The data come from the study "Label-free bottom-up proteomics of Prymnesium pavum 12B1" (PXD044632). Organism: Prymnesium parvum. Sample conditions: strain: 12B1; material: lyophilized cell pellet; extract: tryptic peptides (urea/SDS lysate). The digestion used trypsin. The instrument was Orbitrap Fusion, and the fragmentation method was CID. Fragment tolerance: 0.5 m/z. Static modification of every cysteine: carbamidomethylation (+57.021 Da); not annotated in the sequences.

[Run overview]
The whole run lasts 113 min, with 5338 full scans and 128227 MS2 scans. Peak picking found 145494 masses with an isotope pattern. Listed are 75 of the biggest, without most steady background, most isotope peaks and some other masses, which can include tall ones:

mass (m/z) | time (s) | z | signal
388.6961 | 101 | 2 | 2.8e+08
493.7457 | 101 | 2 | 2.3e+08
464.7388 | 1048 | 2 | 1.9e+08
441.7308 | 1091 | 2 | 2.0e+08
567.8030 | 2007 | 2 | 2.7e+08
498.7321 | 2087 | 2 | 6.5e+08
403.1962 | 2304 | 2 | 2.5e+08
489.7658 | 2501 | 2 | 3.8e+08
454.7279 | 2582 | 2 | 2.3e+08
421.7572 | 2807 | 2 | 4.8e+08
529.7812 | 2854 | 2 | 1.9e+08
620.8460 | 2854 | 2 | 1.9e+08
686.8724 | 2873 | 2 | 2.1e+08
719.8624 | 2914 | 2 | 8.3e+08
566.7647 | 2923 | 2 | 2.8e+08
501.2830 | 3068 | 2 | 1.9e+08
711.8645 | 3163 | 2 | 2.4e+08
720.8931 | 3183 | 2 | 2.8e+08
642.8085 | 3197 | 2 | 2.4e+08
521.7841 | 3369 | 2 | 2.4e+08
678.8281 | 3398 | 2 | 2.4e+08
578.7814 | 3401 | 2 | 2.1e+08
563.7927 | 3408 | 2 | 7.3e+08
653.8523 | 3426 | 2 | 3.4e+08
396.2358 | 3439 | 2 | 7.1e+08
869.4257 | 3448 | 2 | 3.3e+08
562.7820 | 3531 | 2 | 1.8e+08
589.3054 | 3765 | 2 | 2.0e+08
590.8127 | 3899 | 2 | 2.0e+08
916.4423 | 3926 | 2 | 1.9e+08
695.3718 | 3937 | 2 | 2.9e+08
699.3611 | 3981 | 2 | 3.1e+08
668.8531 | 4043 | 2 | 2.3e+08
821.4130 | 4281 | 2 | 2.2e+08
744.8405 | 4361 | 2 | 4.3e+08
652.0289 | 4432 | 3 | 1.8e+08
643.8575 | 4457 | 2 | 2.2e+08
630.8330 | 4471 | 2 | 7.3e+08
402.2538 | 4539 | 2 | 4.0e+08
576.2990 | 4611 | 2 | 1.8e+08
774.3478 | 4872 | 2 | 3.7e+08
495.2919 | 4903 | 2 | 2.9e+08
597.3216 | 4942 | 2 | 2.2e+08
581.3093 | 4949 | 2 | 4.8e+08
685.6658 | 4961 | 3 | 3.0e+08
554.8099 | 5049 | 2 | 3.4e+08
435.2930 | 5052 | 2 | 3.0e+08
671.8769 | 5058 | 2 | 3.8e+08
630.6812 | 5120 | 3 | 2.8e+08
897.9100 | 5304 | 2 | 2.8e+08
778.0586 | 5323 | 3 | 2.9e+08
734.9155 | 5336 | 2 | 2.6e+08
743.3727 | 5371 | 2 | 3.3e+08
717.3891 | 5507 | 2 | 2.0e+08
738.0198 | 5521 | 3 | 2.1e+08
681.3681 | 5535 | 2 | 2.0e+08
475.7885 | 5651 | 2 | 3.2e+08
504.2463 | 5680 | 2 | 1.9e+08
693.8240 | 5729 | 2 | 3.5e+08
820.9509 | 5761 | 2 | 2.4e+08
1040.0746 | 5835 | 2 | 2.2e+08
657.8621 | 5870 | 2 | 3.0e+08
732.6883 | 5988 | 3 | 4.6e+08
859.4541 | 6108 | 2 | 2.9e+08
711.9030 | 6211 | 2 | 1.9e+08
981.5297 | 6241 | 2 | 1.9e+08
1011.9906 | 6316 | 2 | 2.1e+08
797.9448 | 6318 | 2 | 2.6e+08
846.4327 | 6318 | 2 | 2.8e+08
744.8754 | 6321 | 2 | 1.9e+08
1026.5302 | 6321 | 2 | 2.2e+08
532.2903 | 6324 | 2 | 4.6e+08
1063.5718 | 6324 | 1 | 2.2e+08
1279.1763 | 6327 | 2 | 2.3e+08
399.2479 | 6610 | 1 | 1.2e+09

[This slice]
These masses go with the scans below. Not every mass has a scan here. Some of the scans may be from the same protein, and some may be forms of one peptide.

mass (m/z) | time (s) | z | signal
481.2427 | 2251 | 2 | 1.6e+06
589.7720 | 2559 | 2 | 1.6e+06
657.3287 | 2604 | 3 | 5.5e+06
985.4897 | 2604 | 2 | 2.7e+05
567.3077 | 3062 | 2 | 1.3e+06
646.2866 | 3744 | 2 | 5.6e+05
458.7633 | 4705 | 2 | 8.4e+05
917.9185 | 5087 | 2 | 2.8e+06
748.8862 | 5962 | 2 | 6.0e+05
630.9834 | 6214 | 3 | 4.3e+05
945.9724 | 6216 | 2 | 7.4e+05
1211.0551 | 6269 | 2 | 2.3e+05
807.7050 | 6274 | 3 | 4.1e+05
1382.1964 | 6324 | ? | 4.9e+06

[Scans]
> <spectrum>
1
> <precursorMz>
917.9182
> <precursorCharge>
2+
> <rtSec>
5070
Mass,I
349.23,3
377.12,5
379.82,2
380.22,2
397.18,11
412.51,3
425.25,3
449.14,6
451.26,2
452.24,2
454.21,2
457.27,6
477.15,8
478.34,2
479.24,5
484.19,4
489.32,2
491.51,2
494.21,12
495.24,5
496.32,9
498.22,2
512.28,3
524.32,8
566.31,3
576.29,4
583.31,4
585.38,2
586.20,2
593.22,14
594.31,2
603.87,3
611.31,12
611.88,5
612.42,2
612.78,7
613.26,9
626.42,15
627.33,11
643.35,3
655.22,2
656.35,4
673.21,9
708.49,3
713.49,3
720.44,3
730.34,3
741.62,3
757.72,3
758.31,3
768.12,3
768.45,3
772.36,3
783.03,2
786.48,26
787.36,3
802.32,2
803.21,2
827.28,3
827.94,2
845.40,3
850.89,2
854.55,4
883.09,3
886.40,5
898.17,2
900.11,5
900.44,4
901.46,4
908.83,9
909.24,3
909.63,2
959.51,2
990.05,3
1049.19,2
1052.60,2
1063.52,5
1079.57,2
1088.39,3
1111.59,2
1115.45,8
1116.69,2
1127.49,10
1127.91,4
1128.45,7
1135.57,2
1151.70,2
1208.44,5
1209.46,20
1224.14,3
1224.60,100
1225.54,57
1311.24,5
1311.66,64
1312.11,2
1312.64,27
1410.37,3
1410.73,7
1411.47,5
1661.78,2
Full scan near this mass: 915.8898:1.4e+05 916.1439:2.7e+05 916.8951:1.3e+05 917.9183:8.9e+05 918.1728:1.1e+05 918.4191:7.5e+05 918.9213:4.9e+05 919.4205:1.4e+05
Assignments: 457.27 (y5); 643.35 (y6); 772.36 (y7); 901.46 (y8); 451.26 (y8²⁺); 1127.49 (y10); 1224.60 (y11); 613.26 (y11²⁺); 1311.66 (y12); 656.35 (y12²⁺); 1410.73 (y13); 425.25 (b4); 524.32 (b5); 611.31 (b6); 708.49 (b7); 1063.52 (b10); 626.42 (y6-NH3); 593.22 (b6-H2O); 397.18 (a4); 496.32 (a5); 583.31 (a6); 908.83 (precursor-H2O²⁺); 1225.54 (y11 isotope)
Plausible peptides:
#1 FGGYVSPPEEEWGGPAR, 0.99
Source protein: PPM-type phosphatase domain-containing protein (AB1Y20_010410, A0AB34IS29)

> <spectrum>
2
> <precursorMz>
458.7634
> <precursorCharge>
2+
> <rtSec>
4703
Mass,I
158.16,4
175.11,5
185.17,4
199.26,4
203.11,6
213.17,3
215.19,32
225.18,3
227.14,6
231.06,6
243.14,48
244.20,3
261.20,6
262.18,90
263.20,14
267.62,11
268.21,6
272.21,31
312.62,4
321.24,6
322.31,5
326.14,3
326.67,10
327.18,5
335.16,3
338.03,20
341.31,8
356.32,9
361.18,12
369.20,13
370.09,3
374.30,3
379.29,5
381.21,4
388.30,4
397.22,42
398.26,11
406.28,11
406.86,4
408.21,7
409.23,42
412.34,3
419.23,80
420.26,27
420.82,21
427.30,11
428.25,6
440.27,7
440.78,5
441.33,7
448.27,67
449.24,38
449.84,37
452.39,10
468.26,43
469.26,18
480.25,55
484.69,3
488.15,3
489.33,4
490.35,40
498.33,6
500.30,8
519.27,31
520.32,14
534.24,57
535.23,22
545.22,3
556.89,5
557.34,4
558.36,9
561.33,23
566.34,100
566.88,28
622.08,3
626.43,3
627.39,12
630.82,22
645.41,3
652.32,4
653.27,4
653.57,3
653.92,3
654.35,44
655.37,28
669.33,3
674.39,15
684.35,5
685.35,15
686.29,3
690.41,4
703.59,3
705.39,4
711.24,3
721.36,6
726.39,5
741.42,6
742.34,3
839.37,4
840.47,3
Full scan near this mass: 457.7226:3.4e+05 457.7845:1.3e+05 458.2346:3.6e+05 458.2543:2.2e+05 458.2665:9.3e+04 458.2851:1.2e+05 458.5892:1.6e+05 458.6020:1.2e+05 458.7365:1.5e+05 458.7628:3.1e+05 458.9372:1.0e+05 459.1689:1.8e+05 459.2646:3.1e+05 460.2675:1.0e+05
Assignments: 175.11 (y1); 272.21 (y2); 419.23 (y3); 490.35 (y4); 561.33 (y5); 674.39 (y6); 243.14 (b2); 356.32 (b3); 427.30 (b4); 498.33 (b5); 645.41 (b6); 158.16 (y1-NH3); 225.18 (b2-H2O); 409.23 (b4-H2O); 480.25 (b5-H2O); 627.39 (b6-H2O); 215.19 (a2); 449.84 (precursor-H2O²⁺); 420.26 (y3 isotope)
Plausible peptides:
#1 ELLAAFPR, 0.85
#2 something else, 0.15
Source protein: Non-specific serine/threonine protein kinase (AB1Y20_000775, A0AB34K5W0)

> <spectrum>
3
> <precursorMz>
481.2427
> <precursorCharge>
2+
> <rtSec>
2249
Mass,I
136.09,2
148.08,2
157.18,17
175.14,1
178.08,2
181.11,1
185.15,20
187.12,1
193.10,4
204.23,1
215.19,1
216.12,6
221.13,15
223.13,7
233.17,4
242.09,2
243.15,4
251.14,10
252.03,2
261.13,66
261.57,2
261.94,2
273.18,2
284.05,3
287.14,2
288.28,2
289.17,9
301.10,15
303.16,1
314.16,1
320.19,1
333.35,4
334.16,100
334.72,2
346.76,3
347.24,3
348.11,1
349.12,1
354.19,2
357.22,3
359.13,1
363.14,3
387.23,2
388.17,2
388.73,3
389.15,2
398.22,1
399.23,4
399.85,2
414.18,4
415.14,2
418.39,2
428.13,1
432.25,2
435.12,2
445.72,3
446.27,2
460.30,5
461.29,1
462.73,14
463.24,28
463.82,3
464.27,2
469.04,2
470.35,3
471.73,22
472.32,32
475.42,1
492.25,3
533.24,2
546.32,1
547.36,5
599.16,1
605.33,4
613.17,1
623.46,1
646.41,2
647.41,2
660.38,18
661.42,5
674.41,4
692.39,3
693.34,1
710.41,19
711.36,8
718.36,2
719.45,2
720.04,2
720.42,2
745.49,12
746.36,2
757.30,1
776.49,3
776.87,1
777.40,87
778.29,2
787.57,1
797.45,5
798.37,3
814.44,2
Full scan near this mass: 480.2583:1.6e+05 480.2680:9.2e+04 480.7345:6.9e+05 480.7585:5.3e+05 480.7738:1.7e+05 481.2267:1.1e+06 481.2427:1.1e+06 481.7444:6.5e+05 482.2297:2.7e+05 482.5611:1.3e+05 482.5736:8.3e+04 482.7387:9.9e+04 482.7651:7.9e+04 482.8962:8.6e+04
Assignments: 363.14 (y3); 492.25 (y4); 605.33 (y5); 720.42 (y6); 777.40 (y7); 185.15 (b2); 357.22 (b4); 470.35 (b5); 797.45 (b8-H2O); 157.18 (a2); 472.32 (precursor-H2O²⁺); 778.29 (y7 isotope); 798.37 (b8-H2O isotope)
Plausible peptides:
#1 AIGDLESEK, 0.98
Source protein: VTT domain-containing protein (AB1Y20_022691, A0AB34JKC0)

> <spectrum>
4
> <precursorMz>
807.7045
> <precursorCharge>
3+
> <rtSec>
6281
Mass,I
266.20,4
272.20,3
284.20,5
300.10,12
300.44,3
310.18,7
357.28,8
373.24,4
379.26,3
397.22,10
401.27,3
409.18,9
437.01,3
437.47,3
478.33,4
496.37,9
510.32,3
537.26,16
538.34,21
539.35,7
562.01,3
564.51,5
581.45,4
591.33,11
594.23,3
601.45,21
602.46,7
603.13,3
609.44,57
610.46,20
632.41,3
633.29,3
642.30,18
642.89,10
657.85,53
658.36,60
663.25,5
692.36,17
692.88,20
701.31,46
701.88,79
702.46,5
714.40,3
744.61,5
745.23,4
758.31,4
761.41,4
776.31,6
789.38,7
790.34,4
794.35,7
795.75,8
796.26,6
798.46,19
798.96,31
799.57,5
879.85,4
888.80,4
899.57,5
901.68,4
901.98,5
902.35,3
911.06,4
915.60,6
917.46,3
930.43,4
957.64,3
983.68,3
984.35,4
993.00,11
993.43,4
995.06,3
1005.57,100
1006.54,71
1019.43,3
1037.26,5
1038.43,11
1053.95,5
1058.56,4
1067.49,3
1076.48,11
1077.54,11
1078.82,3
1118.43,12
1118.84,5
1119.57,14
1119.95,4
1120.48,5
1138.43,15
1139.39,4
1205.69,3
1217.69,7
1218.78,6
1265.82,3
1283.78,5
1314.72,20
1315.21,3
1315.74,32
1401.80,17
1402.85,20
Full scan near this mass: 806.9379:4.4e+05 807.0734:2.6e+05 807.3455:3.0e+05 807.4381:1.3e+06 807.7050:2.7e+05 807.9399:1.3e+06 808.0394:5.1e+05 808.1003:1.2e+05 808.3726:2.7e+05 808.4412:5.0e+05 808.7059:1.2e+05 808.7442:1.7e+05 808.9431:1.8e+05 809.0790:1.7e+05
Assignments: 357.28 (y3); 601.45 (y5); 714.40 (y6); 930.43 (y8); 1058.56 (y9); 1283.78 (y11); 642.30 (y11²⁺); 692.88 (y12²⁺); 993.00 (y17²⁺); 437.01 (b4); 663.25 (b6); 794.35 (b7); 1037.26 (b9); 1138.43 (b10); 798.46 (y7-NH3); 776.31 (b7-H2O); 609.44 (b11-H2O²⁺); 409.18 (a4); 602.46 (y5 isotope); 1139.39 (b10 isotope)
Plausible peptides:
#1 MSMSPEMDQTPQQDTLPFPLK, 0.90
Source protein: PPM-type phosphatase domain-containing protein (AB1Y20_010410, A0AB34IS29)

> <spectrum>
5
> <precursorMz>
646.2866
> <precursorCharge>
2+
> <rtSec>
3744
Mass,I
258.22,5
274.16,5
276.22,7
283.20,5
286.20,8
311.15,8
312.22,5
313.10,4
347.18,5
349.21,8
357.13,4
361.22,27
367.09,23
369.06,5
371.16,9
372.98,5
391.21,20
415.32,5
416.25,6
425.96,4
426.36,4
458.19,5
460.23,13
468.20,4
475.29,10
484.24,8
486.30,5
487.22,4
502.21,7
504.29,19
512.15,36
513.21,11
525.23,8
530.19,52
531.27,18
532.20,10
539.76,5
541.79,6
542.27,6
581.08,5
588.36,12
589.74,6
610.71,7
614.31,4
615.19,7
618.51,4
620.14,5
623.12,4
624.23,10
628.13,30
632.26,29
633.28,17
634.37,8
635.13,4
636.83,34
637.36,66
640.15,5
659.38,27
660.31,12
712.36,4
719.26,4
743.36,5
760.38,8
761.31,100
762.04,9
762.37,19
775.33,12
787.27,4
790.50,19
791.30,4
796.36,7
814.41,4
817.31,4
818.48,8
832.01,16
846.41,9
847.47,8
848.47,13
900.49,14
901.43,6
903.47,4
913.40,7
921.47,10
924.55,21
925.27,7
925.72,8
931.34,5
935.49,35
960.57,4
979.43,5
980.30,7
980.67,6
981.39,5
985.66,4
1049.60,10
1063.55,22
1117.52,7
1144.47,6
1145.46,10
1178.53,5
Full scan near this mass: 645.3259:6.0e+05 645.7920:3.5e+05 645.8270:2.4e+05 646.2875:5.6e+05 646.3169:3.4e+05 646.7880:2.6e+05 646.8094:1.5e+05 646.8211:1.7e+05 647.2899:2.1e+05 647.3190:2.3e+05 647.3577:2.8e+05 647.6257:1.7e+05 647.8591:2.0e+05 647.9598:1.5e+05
Assignments: 361.22 (y2); 460.23 (y3); 775.33 (y6); 935.49 (y7); 1063.55 (y9); 1178.53 (y10); 286.20 (b3); 357.13 (b4); 632.26 (b6); 761.31 (b7); 931.34 (b9); 1117.52 (b10); 614.31 (b6-H2O); 743.36 (b7-H2O); 814.41 (b8-H2O); 913.40 (b9-H2O); 258.22 (a3); 637.36 (precursor-H2O²⁺)
Plausible peptides:
#1 IDGACDEAVWR, 0.99
Source protein: Non-specific serine/threonine protein kinase (AB1Y20_000775, A0AB34K5W0)

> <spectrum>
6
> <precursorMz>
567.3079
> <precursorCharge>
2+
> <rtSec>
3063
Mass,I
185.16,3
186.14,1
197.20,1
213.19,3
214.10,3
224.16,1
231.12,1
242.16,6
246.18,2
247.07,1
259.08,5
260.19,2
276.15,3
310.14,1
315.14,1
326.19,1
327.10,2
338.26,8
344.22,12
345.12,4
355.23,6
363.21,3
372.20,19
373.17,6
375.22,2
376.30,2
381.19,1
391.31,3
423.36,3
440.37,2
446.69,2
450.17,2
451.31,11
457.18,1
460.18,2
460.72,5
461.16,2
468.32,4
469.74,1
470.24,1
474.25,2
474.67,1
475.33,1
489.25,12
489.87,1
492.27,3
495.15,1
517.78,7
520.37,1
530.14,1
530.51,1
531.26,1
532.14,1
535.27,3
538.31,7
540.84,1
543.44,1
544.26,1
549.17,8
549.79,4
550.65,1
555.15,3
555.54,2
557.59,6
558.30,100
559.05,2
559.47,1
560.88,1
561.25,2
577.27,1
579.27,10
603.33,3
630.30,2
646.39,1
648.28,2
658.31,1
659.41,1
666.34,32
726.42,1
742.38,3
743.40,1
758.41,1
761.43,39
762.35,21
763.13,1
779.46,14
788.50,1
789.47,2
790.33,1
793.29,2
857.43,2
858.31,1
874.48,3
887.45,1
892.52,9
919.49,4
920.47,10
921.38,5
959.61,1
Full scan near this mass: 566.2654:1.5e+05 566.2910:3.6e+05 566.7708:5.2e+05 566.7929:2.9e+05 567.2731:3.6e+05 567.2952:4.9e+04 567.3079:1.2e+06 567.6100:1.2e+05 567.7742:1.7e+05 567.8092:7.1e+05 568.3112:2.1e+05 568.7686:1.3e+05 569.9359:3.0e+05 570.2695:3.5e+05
Assignments: 363.21 (y3); 492.27 (y4); 579.27 (y5); 666.34 (y6); 779.46 (y7); 892.52 (y8); 242.16 (b2); 355.23 (b3); 468.32 (b4); 761.43 (y7-H2O); 874.48 (y8-H2O); 338.26 (b3-NH3); 451.31 (b4-NH3); 538.31 (b5-NH3); 558.30 (precursor-H2O²⁺)
Plausible peptides:
#1 QLLLSSETSR, 0.98
Source protein: Non-specific serine/threonine protein kinase (AB1Y20_000775, A0AB34K5W0)

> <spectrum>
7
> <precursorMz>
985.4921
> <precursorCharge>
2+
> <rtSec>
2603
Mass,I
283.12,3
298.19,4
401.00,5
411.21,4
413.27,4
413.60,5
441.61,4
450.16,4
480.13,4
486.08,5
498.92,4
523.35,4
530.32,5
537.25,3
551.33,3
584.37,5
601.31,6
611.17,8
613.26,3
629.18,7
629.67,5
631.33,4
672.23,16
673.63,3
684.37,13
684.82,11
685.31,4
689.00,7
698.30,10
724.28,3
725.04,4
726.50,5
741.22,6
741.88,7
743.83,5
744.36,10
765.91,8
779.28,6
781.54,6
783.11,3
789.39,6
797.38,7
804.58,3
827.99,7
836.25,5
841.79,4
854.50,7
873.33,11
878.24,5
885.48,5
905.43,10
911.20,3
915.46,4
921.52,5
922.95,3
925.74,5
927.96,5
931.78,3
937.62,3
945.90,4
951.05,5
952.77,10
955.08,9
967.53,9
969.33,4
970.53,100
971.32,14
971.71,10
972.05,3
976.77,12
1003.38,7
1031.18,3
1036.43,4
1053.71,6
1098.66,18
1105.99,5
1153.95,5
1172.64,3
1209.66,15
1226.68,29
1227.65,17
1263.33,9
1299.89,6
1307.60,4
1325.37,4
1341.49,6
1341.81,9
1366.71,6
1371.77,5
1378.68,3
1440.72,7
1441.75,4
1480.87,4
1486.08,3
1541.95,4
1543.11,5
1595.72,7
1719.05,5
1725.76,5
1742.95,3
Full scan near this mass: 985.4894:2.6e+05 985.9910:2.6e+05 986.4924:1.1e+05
Assignments: 672.23 (y6); 873.33 (y8); 970.53 (y9); 1098.66 (y10); 1226.68 (y11); 1341.81 (y12); 1440.72 (y13); 1541.95 (y14); 530.32 (b5); 744.36 (b7); 698.30 (b13²⁺); 1595.72 (b15); 1209.66 (y11-NH3); 298.19 (b3-H2O); 411.21 (b4-H2O); 611.17 (b6-H2O); 726.50 (b7-H2O); 854.50 (b8-H2O); 1378.68 (b13-NH3); 976.77 (precursor-H2O²⁺); 1227.65 (y11 isotope); 1441.75 (y13 isotope); 1543.11 (y14 isotope)
Plausible peptides:
#1 VTDITVDQKPNSPAEEAR, 0.99
Source protein: PPM-type phosphatase domain-containing protein (AB1Y20_010410, A0AB34IS29)

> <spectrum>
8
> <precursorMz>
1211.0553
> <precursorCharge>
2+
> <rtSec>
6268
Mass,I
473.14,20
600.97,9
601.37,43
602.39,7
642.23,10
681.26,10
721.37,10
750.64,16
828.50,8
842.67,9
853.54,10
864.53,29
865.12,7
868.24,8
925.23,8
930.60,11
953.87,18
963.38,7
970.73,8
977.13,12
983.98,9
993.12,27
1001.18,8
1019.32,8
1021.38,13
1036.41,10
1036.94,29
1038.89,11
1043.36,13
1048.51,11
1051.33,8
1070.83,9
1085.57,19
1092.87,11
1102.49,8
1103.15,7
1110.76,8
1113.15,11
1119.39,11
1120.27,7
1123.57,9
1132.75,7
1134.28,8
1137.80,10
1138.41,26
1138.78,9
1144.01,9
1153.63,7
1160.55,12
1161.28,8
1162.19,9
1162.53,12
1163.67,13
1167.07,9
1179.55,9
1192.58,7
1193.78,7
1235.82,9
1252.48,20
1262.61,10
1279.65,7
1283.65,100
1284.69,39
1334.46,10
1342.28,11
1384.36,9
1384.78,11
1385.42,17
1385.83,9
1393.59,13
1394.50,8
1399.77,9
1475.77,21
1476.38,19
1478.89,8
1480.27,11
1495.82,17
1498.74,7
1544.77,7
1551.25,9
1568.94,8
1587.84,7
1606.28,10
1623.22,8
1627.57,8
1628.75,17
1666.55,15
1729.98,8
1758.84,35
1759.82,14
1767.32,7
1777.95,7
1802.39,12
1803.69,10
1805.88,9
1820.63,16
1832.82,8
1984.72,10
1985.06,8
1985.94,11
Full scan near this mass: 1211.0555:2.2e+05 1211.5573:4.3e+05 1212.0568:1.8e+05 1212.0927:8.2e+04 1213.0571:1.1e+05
The same neutral mass as scan 4, in a different charge state and at about the same time. Recurring here: scan 4's b10, y5, y8, y11 and y17²⁺.
Assignments: 601.37 (y5); 930.60 (y8); 1283.65 (y11); 1384.78 (y12); 1758.84 (y15); 1985.06 (y17); 993.12 (y17²⁺); 1138.41 (b10); 1820.63 (b16); 1019.32 (b9-H2O); 1803.69 (b16-NH3); 602.39 (y5 isotope); 1284.69 (y11 isotope); 1759.82 (y15 isotope); 1985.94 (y17 isotope)
Plausible peptides:
#1 MSMSPEMDQTPQQDTLPFPLK, 0.99
Source protein: PPM-type phosphatase domain-containing protein (AB1Y20_010410, A0AB34IS29)

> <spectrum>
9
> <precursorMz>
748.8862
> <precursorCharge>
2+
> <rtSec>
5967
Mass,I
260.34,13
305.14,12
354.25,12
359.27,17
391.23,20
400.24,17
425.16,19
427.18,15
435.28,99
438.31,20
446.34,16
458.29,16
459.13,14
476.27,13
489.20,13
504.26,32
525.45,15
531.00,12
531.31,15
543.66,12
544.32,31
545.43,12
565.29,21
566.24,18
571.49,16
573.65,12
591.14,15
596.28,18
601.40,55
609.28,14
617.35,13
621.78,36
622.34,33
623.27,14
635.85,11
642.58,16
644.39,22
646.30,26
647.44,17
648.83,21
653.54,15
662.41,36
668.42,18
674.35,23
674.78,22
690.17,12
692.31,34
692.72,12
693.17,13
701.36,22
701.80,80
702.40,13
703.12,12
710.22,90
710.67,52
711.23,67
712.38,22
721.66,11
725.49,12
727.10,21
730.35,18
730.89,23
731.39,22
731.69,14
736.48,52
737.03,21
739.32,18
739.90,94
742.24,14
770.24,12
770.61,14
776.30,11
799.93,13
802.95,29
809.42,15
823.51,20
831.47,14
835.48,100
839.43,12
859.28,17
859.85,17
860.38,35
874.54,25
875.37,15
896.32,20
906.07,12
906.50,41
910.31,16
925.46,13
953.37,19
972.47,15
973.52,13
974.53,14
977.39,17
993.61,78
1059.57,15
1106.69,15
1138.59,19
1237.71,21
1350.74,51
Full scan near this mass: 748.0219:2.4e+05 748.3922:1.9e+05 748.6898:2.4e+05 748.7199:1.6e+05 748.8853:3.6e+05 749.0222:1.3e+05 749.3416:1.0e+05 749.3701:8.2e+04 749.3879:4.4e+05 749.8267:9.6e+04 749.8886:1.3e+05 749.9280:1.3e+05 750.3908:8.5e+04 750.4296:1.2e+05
Assignments: 260.34 (y2); 359.27 (y3); 544.32 (y5); 601.40 (y6); 835.48 (y8); 906.50 (y9); 993.61 (y10); 1106.69 (y11); 391.23 (b4); 504.26 (b5); 662.41 (b7); 953.37 (b10); 1138.59 (b12); 1350.74 (b14); 644.39 (b7-H2O); 476.27 (a5); 731.39 (b8-H2O or y7-NH3); 739.90 (precursor-H2O²⁺); 545.43 (y5 isotope)
Plausible peptides:
#1 GFDALSASFGGQVLK, 0.99
Source protein: Non-specific serine/threonine protein kinase (AB1Y20_000775, A0AB34K5W0)

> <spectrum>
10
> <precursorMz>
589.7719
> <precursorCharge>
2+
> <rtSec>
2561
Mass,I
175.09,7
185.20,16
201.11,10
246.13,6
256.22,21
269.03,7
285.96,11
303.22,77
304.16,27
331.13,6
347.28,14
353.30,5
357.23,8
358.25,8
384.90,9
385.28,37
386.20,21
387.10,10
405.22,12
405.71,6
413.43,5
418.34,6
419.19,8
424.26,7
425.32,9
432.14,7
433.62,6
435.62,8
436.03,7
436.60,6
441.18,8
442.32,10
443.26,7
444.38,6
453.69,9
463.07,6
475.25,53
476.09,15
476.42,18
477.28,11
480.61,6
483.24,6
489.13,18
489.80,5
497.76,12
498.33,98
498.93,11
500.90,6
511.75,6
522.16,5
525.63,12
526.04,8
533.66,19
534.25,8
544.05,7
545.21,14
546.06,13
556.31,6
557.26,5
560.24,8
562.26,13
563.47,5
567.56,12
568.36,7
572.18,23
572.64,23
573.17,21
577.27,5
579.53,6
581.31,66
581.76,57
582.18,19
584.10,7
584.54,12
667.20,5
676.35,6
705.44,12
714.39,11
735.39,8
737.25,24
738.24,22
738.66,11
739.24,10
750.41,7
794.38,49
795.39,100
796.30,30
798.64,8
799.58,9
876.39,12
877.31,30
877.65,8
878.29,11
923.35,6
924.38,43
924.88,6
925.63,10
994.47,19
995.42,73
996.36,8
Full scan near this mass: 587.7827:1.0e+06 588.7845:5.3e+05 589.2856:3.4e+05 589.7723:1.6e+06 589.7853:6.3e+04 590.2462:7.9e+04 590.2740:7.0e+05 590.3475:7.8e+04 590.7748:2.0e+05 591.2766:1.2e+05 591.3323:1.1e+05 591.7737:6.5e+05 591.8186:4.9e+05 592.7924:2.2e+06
Assignments: 175.09 (y1); 303.22 (y2); 418.34 (y3); 475.25 (y4); 737.25 (y6); 794.38 (y7); 923.35 (y8); 994.47 (y9); 497.76 (y9²⁺); 185.20 (b2); 256.22 (b3); 385.28 (b4); 442.32 (b5); 876.39 (b9); 424.26 (b5-H2O); 357.23 (a4); 676.35 (a7); 581.76 (precursor-NH3²⁺); 476.09 (y4 isotope)
Plausible peptides:
#1 LAAEGFDGDQR, 0.99
Source protein: Non-specific serine/threonine protein kinase (AB1Y20_000775, A0AB34K5W0)

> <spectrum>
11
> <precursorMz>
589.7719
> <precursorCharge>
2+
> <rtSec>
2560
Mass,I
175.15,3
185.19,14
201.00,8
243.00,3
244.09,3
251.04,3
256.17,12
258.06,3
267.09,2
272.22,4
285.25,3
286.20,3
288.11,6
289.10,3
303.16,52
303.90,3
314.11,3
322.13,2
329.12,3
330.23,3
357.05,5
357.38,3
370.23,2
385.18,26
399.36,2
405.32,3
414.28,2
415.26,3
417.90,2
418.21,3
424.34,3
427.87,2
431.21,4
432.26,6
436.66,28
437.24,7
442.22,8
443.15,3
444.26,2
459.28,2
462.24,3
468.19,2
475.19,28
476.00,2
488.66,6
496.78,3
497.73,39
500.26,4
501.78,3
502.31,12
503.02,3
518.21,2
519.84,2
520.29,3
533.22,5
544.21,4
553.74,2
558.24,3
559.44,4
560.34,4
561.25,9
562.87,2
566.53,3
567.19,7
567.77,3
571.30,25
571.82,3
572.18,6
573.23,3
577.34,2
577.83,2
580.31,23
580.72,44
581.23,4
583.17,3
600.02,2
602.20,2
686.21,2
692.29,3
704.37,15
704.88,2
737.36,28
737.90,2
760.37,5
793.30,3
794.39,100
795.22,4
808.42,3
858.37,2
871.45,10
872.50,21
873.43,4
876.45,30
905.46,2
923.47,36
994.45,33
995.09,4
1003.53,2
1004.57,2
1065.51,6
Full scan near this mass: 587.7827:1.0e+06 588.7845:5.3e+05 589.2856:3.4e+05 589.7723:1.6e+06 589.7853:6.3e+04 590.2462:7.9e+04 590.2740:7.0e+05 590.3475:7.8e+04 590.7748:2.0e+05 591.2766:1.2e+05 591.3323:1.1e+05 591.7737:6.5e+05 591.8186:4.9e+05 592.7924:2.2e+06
The same precursor as scan 10 and at about the same time. Shared peaks include scan 10's y2, y3, y4, y6, y7, y8, y9 and y9²⁺.
Assignments: 175.15 (y1); 303.16 (y2); 418.21 (y3); 475.19 (y4); 737.36 (y6); 794.39 (y7); 923.47 (y8); 994.45 (y9); 497.73 (y9²⁺); 1065.51 (y10); 185.19 (b2); 256.17 (b3); 385.18 (b4); 442.22 (b5); 704.37 (b7); 876.45 (b9); 286.20 (y2-NH3); 905.46 (y8-H2O); 424.34 (b5-H2O); 571.30 (b6-H2O); 858.37 (b9-H2O); 561.25 (a6); 580.72 (precursor-H2O²⁺); 443.15 (b5 isotope); 476.00 (y4 isotope); 795.22 (y7 isotope)
Plausible peptides:
#1 LAAEGFDGDQR, 0.99
Source protein: Non-specific serine/threonine protein kinase (AB1Y20_000775, A0AB34K5W0)

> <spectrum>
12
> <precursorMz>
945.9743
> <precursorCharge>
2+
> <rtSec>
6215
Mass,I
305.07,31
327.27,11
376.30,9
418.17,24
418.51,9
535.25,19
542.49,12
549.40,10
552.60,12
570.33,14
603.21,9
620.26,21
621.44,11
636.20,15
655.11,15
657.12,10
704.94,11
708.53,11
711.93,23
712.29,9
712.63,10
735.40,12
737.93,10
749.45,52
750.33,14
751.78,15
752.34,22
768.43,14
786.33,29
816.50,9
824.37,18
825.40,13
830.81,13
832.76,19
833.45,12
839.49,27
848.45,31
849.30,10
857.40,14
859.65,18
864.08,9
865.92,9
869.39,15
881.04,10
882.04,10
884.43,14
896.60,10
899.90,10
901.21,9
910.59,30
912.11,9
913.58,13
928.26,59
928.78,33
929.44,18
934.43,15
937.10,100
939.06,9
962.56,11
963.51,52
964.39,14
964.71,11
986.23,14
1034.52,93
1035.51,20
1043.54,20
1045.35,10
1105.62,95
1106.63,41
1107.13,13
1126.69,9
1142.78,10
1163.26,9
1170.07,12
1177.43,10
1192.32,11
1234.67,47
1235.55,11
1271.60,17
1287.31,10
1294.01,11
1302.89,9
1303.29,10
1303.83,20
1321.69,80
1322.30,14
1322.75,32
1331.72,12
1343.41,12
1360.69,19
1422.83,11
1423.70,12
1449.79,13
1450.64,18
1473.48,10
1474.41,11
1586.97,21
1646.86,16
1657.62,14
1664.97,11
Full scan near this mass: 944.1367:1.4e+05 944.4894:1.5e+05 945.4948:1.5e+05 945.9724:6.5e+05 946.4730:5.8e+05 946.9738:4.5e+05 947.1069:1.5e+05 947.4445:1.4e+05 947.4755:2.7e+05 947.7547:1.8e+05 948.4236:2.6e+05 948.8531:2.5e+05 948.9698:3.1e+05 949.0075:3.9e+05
Assignments: 305.07 (y3); 418.17 (y4); 549.40 (y5); 620.26 (y6); 749.45 (y7); 848.45 (y8); 963.51 (y9); 1034.52 (y10); 1105.62 (y11); 1234.67 (y12); 1321.69 (y13); 1449.79 (y14); 570.33 (b6); 786.33 (b8); 857.40 (b9); 1043.54 (b11); 1271.60 (b13); 768.43 (b8-H2O); 839.49 (b9-H2O); 910.59 (b10-H2O); 937.10 (precursor-H2O²⁺); 621.44 (y6 isotope); 750.33 (y7 isotope); 849.30 (y8 isotope); 964.39 (y9 isotope); 1035.51 (y10 isotope); 1106.63 (y11 isotope); 1235.55 (y12 isotope)
Plausible peptides:
#1 LLGGTQSEAADVEAMLASK, 0.99
Source protein: Non-specific serine/threonine protein kinase (AB1Y20_000775, A0AB34K5W0)

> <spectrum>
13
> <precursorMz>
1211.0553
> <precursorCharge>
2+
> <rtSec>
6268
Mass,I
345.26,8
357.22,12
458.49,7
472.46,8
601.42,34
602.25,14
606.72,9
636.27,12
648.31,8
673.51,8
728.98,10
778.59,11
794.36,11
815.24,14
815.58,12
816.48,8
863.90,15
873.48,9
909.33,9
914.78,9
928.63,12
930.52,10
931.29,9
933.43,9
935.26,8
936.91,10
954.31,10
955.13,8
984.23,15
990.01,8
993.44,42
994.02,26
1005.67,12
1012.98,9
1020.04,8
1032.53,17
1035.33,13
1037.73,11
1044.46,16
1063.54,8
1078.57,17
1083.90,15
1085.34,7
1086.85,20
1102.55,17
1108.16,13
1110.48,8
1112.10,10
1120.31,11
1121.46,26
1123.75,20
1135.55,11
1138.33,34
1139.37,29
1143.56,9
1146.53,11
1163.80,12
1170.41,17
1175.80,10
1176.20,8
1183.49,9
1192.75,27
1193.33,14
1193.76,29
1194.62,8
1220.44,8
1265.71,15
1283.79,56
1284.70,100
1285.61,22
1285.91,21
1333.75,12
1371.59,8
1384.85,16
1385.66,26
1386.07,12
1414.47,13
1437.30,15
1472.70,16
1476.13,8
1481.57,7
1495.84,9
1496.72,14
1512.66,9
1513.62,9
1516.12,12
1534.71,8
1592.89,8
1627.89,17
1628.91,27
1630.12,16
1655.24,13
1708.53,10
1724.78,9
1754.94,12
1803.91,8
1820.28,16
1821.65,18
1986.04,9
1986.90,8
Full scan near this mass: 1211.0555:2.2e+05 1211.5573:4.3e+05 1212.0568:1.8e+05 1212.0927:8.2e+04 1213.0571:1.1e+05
Same precursor as scan 8 and at about the same time. The peaks in common include that scan's b10, y5, y8, y11, y12 and y17²⁺.
Assignments: 357.22 (y3); 601.42 (y5); 815.58 (y7); 930.52 (y8); 1283.79 (y11); 1384.85 (y12); 1512.66 (y13); 1627.89 (y14); 993.44 (y17²⁺); 794.36 (b7); 909.33 (b8); 1138.33 (b10); 1265.71 (y11-H2O); 1495.84 (y13-NH3); 1120.31 (b10-H2O); 1121.46 (b10-NH3); 1110.48 (a10); 602.25 (y5 isotope); 816.48 (y7 isotope); 1139.37 (b10 isotope); 1513.62 (y13 isotope)
Plausible peptides:
#1 MSMSPEMDQTPQQDTLPFPLK, 0.90
Source protein: PPM-type phosphatase domain-containing protein (AB1Y20_010410, A0AB34IS29)

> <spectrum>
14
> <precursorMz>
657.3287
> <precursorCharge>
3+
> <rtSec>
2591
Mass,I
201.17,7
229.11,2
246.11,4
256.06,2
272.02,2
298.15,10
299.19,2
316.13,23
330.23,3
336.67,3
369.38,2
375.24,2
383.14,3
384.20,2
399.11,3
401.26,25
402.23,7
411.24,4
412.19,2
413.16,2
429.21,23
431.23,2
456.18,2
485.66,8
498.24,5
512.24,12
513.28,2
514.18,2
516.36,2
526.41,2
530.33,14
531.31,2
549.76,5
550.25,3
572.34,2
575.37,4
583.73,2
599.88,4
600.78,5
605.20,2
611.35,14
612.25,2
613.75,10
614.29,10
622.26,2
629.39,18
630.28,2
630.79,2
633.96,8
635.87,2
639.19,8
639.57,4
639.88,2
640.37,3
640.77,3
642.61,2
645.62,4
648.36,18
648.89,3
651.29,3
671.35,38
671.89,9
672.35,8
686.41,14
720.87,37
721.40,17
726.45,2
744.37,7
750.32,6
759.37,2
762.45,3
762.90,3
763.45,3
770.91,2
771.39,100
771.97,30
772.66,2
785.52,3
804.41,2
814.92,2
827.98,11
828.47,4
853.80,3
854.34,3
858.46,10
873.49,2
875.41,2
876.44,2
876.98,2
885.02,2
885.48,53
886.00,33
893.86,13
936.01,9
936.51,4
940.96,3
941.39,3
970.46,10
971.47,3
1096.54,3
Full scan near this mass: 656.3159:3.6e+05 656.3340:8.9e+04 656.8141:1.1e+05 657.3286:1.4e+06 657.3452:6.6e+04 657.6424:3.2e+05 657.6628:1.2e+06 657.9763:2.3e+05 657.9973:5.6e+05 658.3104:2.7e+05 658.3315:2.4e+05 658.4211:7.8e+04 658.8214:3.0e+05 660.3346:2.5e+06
Same neutral mass as scan 7, in a different charge state and at about the same time. The peaks in common include that scan's b5, b7, y6 and y9.
Assignments: 246.11 (y2); 575.37 (y5); 672.35 (y6); 759.37 (y7); 970.46 (y9); 485.66 (y9²⁺); 613.75 (y11²⁺); 671.35 (y12²⁺); 720.87 (y13²⁺); 771.39 (y14²⁺); 827.98 (y15²⁺); 885.48 (y16²⁺); 936.01 (y17²⁺); 201.17 (b2); 316.13 (b3); 429.21 (b4); 530.33 (b5); 629.39 (b6); 744.37 (b7); 229.11 (y2-NH3); 298.15 (b3-H2O); 411.24 (b4-H2O); 512.24 (b5-H2O); 611.35 (b6-H2O); 401.26 (a4); 513.28 (b5-H2O isotope); 531.31 (b5 isotope); 612.25 (b6-H2O isotope); 630.28 (b6 isotope); 971.47 (y9 isotope)
Plausible peptides:
#1 VTDITVDQKPNSPAEEAR, 0.99
Source protein: PPM-type phosphatase domain-containing protein (AB1Y20_010410, A0AB34IS29)

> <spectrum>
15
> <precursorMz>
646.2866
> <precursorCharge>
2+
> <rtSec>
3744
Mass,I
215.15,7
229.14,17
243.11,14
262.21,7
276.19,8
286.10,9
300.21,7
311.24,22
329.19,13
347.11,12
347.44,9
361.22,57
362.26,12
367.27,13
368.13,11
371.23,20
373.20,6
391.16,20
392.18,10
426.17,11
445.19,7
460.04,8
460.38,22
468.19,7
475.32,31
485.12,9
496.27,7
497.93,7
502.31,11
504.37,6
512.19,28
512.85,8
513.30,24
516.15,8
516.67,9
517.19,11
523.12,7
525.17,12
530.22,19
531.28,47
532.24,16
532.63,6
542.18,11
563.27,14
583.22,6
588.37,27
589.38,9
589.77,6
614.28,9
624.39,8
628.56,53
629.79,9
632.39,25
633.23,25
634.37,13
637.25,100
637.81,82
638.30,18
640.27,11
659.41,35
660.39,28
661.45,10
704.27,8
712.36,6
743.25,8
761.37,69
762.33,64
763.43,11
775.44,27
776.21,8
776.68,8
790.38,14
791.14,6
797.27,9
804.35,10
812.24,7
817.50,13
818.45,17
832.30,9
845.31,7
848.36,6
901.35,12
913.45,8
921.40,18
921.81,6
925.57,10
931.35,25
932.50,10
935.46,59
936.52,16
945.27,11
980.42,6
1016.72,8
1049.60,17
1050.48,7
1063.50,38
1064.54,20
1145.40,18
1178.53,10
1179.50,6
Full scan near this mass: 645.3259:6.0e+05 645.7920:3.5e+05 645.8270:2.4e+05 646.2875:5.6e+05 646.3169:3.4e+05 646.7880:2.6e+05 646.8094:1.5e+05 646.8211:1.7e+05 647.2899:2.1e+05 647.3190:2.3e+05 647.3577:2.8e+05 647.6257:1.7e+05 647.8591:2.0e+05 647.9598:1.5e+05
Same precursor as scan 5 and at about the same time. Shared peaks include that scan's b7, b9, y2, y3, y6, y7, y9 and y10.
Assignments: 361.22 (y2); 460.38 (y3); 531.28 (y4); 660.39 (y5); 775.44 (y6); 935.46 (y7); 468.19 (y7²⁺); 1063.50 (y9); 1178.53 (y10); 589.77 (y10²⁺); 229.14 (b2); 286.10 (b3); 517.19 (b5); 632.39 (b6); 761.37 (b7); 832.30 (b8); 931.35 (b9); 614.28 (b6-H2O); 743.25 (b7-H2O); 913.45 (b9-H2O); 329.19 (a4); 637.25 (precursor-H2O²⁺); 362.26 (y2 isotope); 532.24 (y4 isotope); 661.45 (y5 isotope); 932.50 (b9 isotope); 936.52 (y7 isotope); 1064.54 (y9 isotope); 1179.50 (y10 isotope)
Plausible peptides:
#1 IDGACDEAVWR, 0.99
Source protein: Non-specific serine/threonine protein kinase (AB1Y20_000775, A0AB34K5W0)

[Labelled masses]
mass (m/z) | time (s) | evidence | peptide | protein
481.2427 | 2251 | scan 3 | AIGDLESEK | VTT domain-containing protein (A0AB34JKC0)
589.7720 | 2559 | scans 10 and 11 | LAAEGFDGDQR | Non-specific serine/threonine protein kinase (A0AB34K5W0)
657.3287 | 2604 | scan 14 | VTDITVDQKPNSPAEEAR | PPM-type phosphatase domain-containing protein (A0AB34IS29)
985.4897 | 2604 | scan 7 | VTDITVDQKPNSPAEEAR | PPM-type phosphatase domain-containing protein (A0AB34IS29)
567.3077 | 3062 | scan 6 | QLLLSSETSR | Non-specific serine/threonine protein kinase (A0AB34K5W0)
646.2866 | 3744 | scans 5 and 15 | IDGACDEAVWR | Non-specific serine/threonine protein kinase (A0AB34K5W0)
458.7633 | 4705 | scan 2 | ELLAAFPR | Non-specific serine/threonine protein kinase (A0AB34K5W0)
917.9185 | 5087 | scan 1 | FGGYVSPPEEEWGGPAR | PPM-type phosphatase domain-containing protein (A0AB34IS29)
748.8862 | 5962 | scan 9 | GFDALSASFGGQVLK | Non-specific serine/threonine protein kinase (A0AB34K5W0)
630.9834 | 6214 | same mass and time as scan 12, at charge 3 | LLGGTQSEAADVEAMLASK | Non-specific serine/threonine protein kinase (A0AB34K5W0)
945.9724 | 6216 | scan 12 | LLGGTQSEAADVEAMLASK | Non-specific serine/threonine protein kinase (A0AB34K5W0)
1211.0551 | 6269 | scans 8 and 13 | MSMSPEMDQTPQQDTLPFPLK | PPM-type phosphatase domain-containing protein (A0AB34IS29)
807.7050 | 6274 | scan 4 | MSMSPEMDQTPQQDTLPFPLK | PPM-type phosphatase domain-containing protein (A0AB34IS29)
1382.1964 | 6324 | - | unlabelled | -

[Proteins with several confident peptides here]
- Scans 1, 4, 7, 8, 13 and 14: 3 peptides of PPM-type phosphatase domain-containing protein (AB1Y20_010410, A0AB34IS29). These scans cover residues 50-70, 212-229 and 233-249 of its 372 residues.
- Scans 2, 5, 6, 9, 10, 11, 12 and 15: 6 peptides of Non-specific serine/threonine protein kinase (AB1Y20_000775, A0AB34K5W0). These scans cover residues 89-98, 454-468, 729-739, 843-853, 1262-1269 and 1692-1710 of its 1945 residues.